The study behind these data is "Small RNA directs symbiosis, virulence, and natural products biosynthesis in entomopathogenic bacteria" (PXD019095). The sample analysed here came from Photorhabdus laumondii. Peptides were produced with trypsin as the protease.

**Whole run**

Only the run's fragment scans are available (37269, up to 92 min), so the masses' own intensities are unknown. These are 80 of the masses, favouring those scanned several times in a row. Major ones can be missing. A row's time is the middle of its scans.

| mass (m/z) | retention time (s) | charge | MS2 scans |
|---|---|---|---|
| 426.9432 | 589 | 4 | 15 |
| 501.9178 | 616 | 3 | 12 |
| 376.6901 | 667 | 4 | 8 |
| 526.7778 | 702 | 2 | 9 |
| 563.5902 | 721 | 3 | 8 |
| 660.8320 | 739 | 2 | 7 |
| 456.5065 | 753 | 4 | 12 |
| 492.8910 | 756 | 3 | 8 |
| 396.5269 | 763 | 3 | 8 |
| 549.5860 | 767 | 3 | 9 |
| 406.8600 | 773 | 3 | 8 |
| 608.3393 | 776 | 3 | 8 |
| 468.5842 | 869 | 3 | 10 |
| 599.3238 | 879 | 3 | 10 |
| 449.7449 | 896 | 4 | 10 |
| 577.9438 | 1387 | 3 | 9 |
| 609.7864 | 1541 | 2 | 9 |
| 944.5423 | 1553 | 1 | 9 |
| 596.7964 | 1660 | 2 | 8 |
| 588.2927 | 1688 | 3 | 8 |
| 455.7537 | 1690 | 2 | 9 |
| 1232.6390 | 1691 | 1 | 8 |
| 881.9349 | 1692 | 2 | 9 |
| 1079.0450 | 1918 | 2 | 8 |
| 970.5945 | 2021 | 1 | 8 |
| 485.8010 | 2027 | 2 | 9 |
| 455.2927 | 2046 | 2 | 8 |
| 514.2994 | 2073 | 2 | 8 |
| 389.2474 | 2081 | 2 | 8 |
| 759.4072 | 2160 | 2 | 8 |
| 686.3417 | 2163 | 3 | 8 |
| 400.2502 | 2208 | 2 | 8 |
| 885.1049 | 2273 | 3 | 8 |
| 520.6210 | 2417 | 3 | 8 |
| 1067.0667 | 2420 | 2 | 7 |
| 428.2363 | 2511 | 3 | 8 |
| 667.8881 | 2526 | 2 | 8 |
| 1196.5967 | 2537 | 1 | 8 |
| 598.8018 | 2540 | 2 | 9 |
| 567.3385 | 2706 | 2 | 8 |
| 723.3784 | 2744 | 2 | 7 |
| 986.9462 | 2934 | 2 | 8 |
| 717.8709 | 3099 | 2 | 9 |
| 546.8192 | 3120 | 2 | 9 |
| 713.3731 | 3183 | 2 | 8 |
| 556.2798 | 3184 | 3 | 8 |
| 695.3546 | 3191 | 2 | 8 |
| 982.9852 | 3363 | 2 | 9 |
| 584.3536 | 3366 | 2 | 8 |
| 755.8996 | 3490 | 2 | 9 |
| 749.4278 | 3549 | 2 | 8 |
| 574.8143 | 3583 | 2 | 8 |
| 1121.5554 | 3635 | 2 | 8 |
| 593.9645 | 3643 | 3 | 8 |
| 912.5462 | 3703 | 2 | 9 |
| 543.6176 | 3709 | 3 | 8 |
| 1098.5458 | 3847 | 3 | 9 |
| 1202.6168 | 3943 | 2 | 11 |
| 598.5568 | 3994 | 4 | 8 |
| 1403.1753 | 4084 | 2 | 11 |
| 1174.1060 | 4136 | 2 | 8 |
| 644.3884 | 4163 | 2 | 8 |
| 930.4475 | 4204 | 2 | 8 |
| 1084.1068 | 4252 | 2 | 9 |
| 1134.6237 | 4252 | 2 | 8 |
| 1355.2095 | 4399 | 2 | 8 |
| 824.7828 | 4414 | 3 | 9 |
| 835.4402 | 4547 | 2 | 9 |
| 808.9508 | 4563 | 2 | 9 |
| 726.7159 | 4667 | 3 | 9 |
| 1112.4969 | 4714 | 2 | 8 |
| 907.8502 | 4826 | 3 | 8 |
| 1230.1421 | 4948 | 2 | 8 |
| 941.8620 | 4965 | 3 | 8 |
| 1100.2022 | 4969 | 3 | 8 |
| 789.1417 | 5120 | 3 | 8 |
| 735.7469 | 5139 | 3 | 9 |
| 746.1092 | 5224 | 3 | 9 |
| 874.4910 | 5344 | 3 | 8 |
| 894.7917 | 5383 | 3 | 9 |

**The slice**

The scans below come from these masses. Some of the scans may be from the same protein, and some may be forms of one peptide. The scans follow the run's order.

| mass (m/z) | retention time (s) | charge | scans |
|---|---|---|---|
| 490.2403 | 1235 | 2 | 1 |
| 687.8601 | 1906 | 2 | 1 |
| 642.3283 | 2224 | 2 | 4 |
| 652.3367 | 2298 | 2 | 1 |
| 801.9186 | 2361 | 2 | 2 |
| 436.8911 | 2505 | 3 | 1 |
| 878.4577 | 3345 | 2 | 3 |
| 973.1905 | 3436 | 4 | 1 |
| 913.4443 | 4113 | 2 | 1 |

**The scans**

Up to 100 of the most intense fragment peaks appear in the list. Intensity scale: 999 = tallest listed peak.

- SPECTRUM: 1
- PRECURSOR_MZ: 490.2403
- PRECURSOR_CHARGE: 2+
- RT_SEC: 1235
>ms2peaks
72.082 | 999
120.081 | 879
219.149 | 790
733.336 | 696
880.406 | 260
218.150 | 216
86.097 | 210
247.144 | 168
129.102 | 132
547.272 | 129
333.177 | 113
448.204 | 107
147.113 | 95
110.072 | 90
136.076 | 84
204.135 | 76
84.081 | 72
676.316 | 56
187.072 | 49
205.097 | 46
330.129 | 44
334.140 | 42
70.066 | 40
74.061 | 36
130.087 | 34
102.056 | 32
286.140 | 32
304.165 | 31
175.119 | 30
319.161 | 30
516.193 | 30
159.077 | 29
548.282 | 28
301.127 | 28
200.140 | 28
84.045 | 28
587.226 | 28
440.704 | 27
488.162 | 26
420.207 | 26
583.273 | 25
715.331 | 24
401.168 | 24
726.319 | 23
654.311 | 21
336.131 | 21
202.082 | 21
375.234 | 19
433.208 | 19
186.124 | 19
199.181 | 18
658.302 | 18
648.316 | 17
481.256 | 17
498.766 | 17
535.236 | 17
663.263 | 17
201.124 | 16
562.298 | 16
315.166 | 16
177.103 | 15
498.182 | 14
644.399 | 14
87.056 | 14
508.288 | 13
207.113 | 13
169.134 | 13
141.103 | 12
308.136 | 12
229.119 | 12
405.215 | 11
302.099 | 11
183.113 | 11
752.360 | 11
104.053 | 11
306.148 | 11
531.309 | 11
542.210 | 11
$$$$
Ranked matches: {"VFGEVDDAK": "99%"}
Peak annotations: 72.082 [immonium V]; 84.045 [immonium E-H2O]; 84.081 [immonium K-NH3]; 102.056 [immonium E]; 120.081 [immonium F]; 129.102 [y1-H2O]; 130.087 [y1-NH3]; 147.113 [y1]; 159.077 [int. GE-CO]; 177.103 [int. FG-CO]; 187.072 [int. GE]; 200.140 [y2-H2O]; 201.124 [y2-NH3]; 205.097 [int. FG]; 218.150 [y2]; 219.149 [a2]; 229.119 [int. EV]; 247.144 [b2]; 286.140 [int. GEV]; 302.099 [int. DDA]; 304.165 [b3]; 315.166 [y3-H2O]; 330.129 [int. VDD]; 333.177 [y3]; 334.140 [int. FGE]; 401.168 [int. GEVD]; 405.215 [a4]; 433.208 [b4]; 440.704 [y8^2]; 448.204 [y4]; 547.272 [y5]; 548.282 [y5 M+1]; 658.302 [y6-H2O]; 676.316 [y6]; 715.331 [y7-H2O]; 733.336 [y7]; 880.406 [y8]

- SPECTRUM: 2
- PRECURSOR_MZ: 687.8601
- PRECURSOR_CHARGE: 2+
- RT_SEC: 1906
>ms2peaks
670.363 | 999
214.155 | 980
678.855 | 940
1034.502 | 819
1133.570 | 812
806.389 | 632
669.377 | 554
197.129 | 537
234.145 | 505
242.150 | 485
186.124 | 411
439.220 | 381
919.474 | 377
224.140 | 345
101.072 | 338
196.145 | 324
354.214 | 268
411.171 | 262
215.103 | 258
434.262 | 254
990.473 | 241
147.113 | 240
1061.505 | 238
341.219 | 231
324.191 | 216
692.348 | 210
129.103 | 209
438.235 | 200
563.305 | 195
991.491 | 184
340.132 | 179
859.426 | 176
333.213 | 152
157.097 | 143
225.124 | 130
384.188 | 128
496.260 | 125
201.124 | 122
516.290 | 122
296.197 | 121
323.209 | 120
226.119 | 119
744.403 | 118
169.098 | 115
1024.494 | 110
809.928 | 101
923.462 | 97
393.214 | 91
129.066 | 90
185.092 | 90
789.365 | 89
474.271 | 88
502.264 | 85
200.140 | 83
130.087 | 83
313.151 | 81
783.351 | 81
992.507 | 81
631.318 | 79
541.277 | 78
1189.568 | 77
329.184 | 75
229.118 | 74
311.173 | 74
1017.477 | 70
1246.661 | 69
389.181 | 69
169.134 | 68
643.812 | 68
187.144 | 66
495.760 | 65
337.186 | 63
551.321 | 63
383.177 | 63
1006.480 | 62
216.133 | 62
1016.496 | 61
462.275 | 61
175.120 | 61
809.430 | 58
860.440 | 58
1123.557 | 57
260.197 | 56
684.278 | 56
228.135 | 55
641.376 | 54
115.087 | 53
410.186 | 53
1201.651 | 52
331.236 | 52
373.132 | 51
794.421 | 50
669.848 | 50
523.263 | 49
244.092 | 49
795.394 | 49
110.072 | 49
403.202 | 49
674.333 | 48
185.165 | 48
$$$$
Ranked matches: {"QLVDLNEETVSK": "99%"}
Peak annotations: 101.072 [a1]; 129.103 [y1-H2O]; 130.087 [y1-NH3]; 147.113 [y1]; 200.140 [int. LN-CO]; 201.124 [int. TV]; 214.155 [a2]; 215.103 [int. VD]; 216.133 [y2-H2O]; 224.140 [b2-H2O]; 225.124 [b2-NH3]; 228.135 [int. LN]; 229.118 [int. DL]; 234.145 [y2]; 242.150 [b2]; 244.092 [int. NE]; 323.209 [b3-H2O]; 324.191 [b3-NH3]; 333.213 [y3]; 341.219 [b3]; 373.132 [int. NEE]; 434.262 [y4]; 438.235 [b4-H2O]; 439.220 [b4-NH3]; 551.321 [b5-H2O]; 563.305 [y5]; 674.333 [y6-H2O]; 678.855 [p-H2O^2]; 692.348 [y6]; 789.365 [y7-NH3]; 795.394 [b7-NH3]; 806.389 [y7]; 919.474 [y8]; 1016.496 [y9-H2O]; 1017.477 [y9-NH3]; 1024.494 [b9-H2O]; 1034.502 [y9]; 1123.557 [b10-H2O]; 1133.570 [y10]; 1246.661 [y11]

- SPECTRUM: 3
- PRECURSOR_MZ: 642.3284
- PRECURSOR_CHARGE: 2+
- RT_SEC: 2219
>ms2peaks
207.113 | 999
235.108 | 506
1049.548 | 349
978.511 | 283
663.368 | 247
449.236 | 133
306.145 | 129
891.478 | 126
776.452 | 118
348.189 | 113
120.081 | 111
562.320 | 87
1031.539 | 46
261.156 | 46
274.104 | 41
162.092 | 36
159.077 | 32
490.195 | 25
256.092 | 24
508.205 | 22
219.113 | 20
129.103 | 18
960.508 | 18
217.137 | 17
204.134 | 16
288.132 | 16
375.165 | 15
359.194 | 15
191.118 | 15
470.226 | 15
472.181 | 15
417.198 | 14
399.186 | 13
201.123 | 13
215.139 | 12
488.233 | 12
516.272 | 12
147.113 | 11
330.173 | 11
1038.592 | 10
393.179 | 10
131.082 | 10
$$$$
Ranked matches: {"SFASDITLTSGGK": "99%"}
Peak annotations: 120.081 [immonium F]; 129.103 [y1-H2O]; 131.082 [int. AS-CO]; 147.113 [y1]; 159.077 [int. AS]; 191.118 [int. FA-CO]; 204.134 [y2]; 207.113 [a2]; 215.139 [int. IT]; 219.113 [int. FA]; 235.108 [b2]; 256.092 [int. ASD-H2O]; 261.156 [y3]; 274.104 [int. ASD]; 288.132 [b3-H2O]; 306.145 [b3]; 330.173 [y4-H2O]; 348.189 [y4]; 359.194 [int. LTSG]; 375.165 [b4-H2O]; 393.179 [b4]; 417.198 [int. SDIT]; 449.236 [y5]; 490.195 [b5-H2O]; 508.205 [b5]; 516.272 [y11-H2O^2]; 562.320 [y6]; 663.368 [y7]; 776.452 [y8]; 891.478 [y9]; 960.508 [y10-H2O]; 978.511 [y10]; 1031.539 [y11-H2O]; 1049.548 [y11]

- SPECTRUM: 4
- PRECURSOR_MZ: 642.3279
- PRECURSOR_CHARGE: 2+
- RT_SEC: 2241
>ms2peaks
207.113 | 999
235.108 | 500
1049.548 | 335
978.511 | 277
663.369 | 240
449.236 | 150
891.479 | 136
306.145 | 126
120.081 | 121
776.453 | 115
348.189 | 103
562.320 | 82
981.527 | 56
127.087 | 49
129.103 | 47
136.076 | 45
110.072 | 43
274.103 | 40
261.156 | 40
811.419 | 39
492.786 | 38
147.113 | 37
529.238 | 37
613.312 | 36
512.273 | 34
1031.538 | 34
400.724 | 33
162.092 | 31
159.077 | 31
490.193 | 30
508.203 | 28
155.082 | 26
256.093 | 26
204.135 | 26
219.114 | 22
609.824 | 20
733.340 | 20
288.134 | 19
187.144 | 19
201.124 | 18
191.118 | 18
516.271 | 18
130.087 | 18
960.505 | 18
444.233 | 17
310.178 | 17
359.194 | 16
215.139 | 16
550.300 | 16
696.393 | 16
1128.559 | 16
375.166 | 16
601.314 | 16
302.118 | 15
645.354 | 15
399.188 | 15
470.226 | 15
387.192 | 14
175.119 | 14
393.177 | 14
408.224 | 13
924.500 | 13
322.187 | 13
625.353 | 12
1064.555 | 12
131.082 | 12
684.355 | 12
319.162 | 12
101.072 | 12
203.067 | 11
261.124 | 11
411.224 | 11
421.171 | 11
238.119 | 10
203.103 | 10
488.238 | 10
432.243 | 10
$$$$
Same precursor as scan 3 and at about the same time. The peaks in common include scan 3's y4, y5, y6, y7, y8, y9, y10 and y11.
Ranked matches: {"SFASDITLTSGGK": "99%"}
Peak annotations: 120.081 [immonium F]; 129.103 [y1-H2O]; 130.087 [y1-NH3]; 131.082 [int. AS-CO]; 147.113 [y1]; 159.077 [int. AS]; 187.144 [int. IT-CO]; 191.118 [int. FA-CO]; 203.067 [int. SD]; 204.135 [y2]; 207.113 [a2]; 215.139 [int. IT]; 219.114 [int. FA]; 235.108 [b2]; 256.093 [int. ASD-H2O]; 261.156 [y3]; 274.103 [int. ASD]; 288.134 [b3-H2O]; 306.145 [b3]; 348.189 [y4]; 359.194 [int. LTSG]; 375.166 [b4-H2O]; 387.192 [int. ASDI]; 393.177 [b4]; 421.171 [int. FASD]; 449.236 [y5]; 490.193 [b5-H2O]; 508.203 [b5]; 516.271 [y11-H2O^2]; 562.320 [y6]; 645.354 [y7-H2O]; 663.369 [y7]; 776.453 [y8]; 891.479 [y9]; 960.505 [y10-H2O]; 978.511 [y10]; 1031.538 [y11-H2O]; 1049.548 [y11]

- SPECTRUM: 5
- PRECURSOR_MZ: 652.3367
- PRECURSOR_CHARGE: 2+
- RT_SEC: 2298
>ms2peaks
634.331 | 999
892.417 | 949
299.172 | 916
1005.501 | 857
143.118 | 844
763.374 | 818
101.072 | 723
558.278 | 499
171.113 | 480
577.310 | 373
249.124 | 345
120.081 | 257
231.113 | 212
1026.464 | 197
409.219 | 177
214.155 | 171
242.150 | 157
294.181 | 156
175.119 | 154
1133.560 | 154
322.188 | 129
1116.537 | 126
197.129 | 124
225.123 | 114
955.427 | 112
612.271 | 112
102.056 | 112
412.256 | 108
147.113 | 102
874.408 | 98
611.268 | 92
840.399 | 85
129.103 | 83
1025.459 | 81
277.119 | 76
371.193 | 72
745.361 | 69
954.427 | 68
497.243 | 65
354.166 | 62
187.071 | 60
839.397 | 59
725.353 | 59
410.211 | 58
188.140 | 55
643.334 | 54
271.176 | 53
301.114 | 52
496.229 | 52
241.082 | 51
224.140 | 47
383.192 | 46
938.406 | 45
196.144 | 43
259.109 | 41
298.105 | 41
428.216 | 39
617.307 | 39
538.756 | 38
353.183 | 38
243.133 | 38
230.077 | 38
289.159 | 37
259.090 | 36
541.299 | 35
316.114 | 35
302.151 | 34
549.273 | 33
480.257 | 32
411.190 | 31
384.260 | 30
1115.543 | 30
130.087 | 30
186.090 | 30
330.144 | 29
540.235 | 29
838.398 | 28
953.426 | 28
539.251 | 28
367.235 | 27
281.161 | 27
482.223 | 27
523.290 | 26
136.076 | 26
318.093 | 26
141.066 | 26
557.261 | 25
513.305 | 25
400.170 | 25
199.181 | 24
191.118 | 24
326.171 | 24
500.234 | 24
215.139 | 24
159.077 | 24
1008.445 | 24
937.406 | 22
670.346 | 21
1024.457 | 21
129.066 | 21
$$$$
Ranked matches: {"GIQLEEGPASFR": "99%"}
Peak annotations: 101.072 [immonium Q]; 102.056 [immonium E]; 120.081 [immonium F]; 141.066 [int. AS-H2O]; 143.118 [a2]; 159.077 [int. AS]; 171.113 [b2]; 175.119 [y1]; 187.071 [int. EG]; 214.155 [int. IQ-CO]; 215.139 [int. LE-CO]; 225.123 [int. LE-H2O]; 241.082 [int. EE-H2O]; 242.150 [int. IQ]; 243.133 [int. LE]; 259.090 [int. EE]; 271.176 [a3]; 281.161 [b3-H2O]; 298.105 [int. EEG-H2O]; 299.172 [b3]; 316.114 [int. EEG]; 322.188 [y2]; 353.183 [int. QLE-H2O]; 371.193 [int. QLE]; 384.260 [a4]; 409.219 [y3]; 412.256 [b4]; 480.257 [y4]; 500.234 [int. QLEE]; 513.305 [a5]; 523.290 [b5-H2O]; 541.299 [b5]; 558.278 [y10-H2O^2]; 577.310 [y5]; 617.307 [y6-NH3]; 634.331 [y6]; 643.334 [p-H2O^2]; 670.346 [b6]; 745.361 [y7-H2O]; 763.374 [y7]; 874.408 [y8-H2O]; 892.417 [y8]; 1005.501 [y9]; 1115.543 [y10-H2O]; 1116.537 [y10-NH3]; 1133.560 [y10]
Probable co-eluting peptide: EFADNLDSDFK [z=2] - 147.113 [y1]; 277.119 [b2]; 294.181 [y2]; 611.268 [y5]; 838.398 [y7]; 953.426 [y8]; 1024.457 [y9]

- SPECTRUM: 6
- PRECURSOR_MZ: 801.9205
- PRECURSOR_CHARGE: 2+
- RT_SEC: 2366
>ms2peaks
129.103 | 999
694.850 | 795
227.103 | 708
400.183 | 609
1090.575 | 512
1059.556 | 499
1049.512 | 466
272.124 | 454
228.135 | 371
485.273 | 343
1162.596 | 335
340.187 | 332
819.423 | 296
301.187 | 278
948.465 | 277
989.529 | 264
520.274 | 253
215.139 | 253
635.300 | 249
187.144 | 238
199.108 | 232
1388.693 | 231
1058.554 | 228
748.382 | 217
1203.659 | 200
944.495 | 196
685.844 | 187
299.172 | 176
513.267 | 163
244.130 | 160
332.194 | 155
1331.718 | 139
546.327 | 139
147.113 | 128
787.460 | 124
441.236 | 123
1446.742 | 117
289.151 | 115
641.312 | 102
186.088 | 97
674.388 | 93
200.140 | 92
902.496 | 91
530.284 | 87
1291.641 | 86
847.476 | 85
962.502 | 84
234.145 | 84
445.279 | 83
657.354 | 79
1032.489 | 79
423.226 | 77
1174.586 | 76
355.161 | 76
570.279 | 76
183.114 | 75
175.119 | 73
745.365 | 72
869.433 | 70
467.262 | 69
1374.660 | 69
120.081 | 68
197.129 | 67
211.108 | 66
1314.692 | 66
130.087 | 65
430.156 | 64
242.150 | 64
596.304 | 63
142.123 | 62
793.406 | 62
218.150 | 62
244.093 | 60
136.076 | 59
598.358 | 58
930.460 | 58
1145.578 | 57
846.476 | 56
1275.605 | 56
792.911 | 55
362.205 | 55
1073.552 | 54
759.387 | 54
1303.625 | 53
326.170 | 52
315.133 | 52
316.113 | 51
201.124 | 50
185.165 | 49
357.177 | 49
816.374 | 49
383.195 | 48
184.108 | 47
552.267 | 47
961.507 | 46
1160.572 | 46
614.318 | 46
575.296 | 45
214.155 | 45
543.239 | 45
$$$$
Ranked matches: no confident match

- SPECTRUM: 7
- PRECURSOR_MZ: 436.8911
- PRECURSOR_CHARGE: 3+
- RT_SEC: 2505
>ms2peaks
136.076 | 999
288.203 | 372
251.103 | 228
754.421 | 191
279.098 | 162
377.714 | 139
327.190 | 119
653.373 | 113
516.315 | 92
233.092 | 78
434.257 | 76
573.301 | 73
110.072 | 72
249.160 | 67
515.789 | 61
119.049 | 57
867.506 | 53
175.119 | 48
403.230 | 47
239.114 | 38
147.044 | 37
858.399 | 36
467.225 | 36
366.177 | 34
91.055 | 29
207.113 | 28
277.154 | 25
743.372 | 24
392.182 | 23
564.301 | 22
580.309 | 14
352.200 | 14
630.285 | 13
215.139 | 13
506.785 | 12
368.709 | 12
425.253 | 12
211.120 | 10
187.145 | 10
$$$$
Ranked matches: {"YDYLTHIDLR": "99%"}
Peak annotations: 110.072 [immonium H]; 136.076 [immonium Y]; 175.119 [y1]; 187.145 [int. LT-CO]; 211.120 [int. TH-CO]; 215.139 [int. LT]; 239.114 [int. TH]; 249.160 [int. YL-CO]; 251.103 [a2]; 277.154 [int. YL]; 279.098 [b2]; 288.203 [y2]; 327.190 [y5^2]; 352.200 [int. LTH]; 366.177 [int. HID]; 368.709 [y6-H2O^2]; 377.714 [y6^2]; 392.182 [int. DYL]; 403.230 [y3]; 425.253 [y7-H2O^2]; 434.257 [y7^2]; 467.225 [int. THID]; 506.785 [y8-H2O^2]; 515.789 [y8^2]; 516.315 [y4]; 564.301 [y9-H2O^2]; 573.301 [y9^2]; 653.373 [y5]; 754.421 [y6]; 867.506 [y7]

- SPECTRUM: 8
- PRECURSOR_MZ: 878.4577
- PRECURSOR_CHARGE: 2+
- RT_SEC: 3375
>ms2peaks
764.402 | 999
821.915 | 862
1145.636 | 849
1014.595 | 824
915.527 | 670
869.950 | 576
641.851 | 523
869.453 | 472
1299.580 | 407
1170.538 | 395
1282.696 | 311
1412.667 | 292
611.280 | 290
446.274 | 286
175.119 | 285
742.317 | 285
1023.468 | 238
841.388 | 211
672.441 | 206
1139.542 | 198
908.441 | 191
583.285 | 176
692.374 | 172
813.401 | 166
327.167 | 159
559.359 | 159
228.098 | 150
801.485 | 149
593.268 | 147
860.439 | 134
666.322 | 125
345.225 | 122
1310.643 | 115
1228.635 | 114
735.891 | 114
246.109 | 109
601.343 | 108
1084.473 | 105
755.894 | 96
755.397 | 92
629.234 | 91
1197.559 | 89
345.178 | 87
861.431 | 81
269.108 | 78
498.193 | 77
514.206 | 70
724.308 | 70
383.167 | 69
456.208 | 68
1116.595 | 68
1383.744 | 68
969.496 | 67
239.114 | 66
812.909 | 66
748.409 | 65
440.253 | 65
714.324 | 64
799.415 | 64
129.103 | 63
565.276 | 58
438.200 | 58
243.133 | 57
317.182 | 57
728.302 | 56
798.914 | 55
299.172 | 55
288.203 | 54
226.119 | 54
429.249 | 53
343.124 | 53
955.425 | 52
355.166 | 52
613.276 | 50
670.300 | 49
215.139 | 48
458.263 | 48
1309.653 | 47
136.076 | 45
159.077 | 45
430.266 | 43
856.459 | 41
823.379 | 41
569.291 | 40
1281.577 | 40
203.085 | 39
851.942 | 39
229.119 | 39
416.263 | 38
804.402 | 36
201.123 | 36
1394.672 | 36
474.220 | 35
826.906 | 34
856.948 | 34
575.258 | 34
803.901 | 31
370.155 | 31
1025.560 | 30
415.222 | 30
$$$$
Ranked matches: no confident match
Several fragments fit a peptide of similar m/z: TGSVLEFDC[Carbamidomethyl]FGQQLR [z=2] - 159.077 [b2]; 175.119 [y1]; 246.109 [b3]; 288.203 [y2]; 345.178 [b4]; 416.263 [y3]; 458.263 [b5]; 601.343 [y5]; 748.409 [y6]; 908.441 [y7]; 1023.468 [y8]; 1170.538 [y9]; 1299.580 [y10]; 1412.667 [y11]

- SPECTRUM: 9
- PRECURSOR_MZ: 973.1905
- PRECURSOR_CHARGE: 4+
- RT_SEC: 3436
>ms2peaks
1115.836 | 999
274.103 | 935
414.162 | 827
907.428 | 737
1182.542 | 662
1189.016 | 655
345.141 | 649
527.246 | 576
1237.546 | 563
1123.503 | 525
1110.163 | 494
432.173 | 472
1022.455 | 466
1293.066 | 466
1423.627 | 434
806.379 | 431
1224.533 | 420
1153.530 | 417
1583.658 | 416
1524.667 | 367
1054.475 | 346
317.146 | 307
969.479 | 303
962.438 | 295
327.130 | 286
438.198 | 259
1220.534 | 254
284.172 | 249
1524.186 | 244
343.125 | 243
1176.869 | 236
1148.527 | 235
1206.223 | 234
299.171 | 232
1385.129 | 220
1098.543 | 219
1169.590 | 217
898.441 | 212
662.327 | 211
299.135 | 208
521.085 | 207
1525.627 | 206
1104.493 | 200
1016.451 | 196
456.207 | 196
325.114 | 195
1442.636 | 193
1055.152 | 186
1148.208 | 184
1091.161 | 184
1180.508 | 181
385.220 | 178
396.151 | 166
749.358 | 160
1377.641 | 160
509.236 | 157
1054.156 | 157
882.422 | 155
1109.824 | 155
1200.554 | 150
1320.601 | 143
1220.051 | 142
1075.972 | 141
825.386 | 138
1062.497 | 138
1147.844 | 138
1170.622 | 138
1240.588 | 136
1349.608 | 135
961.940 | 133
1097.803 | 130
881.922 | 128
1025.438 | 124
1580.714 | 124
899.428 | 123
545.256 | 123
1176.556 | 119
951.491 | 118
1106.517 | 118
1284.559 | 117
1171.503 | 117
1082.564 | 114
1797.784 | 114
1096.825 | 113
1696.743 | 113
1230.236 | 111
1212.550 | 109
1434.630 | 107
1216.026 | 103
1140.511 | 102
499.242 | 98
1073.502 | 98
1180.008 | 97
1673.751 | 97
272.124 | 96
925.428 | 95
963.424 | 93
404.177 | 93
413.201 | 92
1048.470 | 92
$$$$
Ranked matches: unknown

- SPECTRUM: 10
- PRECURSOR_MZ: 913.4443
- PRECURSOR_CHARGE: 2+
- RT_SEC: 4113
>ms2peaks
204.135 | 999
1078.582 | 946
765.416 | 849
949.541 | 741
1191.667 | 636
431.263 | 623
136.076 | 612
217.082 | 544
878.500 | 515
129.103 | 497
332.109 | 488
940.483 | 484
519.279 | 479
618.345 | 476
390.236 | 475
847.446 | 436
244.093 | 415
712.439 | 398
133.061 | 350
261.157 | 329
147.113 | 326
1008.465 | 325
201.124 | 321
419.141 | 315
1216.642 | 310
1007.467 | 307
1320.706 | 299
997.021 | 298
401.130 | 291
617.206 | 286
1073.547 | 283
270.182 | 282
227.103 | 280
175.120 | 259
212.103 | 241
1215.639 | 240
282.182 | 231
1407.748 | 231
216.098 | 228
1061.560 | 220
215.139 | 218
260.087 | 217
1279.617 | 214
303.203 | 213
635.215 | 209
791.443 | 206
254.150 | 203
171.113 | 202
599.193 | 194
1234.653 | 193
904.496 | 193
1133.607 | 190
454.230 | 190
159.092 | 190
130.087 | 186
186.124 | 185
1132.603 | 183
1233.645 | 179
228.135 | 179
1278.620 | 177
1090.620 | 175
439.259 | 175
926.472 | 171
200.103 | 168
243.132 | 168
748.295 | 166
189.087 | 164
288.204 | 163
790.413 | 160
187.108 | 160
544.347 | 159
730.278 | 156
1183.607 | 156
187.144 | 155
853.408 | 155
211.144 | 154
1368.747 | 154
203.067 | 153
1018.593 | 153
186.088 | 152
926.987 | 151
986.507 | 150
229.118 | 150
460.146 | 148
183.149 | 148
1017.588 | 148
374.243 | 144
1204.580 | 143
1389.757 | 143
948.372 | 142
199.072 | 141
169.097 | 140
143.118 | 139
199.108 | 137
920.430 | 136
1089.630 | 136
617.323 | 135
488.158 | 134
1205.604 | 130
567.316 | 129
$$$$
Ranked matches: {"TDDSSELEALFVESVGK": "99%"}
Peak annotations: 129.103 [y1-H2O]; 130.087 [y1-NH3]; 147.113 [y1]; 186.124 [y2-H2O]; 187.108 [y2-NH3]; 189.087 [a2]; 199.072 [b2-H2O]; 201.124 [int. VE-CO]; 203.067 [int. DS]; 204.135 [y2]; 215.139 [int. EL-CO]; 217.082 [b2]; 229.118 [int. VE]; 243.132 [int. EL]; 261.157 [int. LF]; 303.203 [y3]; 332.109 [b3]; 390.236 [y4]; 401.130 [b4-H2O]; 419.141 [b4]; 431.263 [int. ALFV]; 519.279 [y5]; 617.206 [b6-H2O]; 618.345 [y6]; 635.215 [b6]; 748.295 [b7]; 765.416 [y7]; 878.500 [y8]; 948.372 [b9]; 949.541 [y9]; 1061.560 [y10-NH3]; 1078.582 [y10]; 1191.667 [y11]; 1320.706 [y12]; 1407.748 [y13]

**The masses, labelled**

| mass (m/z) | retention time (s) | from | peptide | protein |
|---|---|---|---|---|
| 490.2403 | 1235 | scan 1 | VFGEVDDAK | rluB |
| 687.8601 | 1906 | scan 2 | QLVDLNEETVSK | rluB |
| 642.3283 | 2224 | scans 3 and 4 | SFASDITLTSGGK | ptsH |
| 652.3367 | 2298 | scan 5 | GIQLEEGPASFR | rluB |
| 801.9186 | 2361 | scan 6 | no label | - |
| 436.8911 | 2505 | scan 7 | YDYLTHIDLR | DUF2829 domain-containing protein (A0A6L9JGF9) |
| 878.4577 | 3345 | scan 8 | no label | - |
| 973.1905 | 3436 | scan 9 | no label | - |
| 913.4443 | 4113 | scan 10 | TDDSSELEALFVESVGK | DUF2829 domain-containing protein (A0A6L9JGF9) |

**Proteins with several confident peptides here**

- Scans 1, 2 and 5: 3 peptides of Pseudouridine synthase (rluB, A0A6L9JVA8). These scans cover residues 150-158, 165-176 and 248-259 of its 310 residues.
- Scans 7 and 10: 2 peptides of DUF2829 domain-containing protein (GPY51_04395, A0A6L9JGF9). These scans cover residues 83-92 and 243-259 of its 270 residues.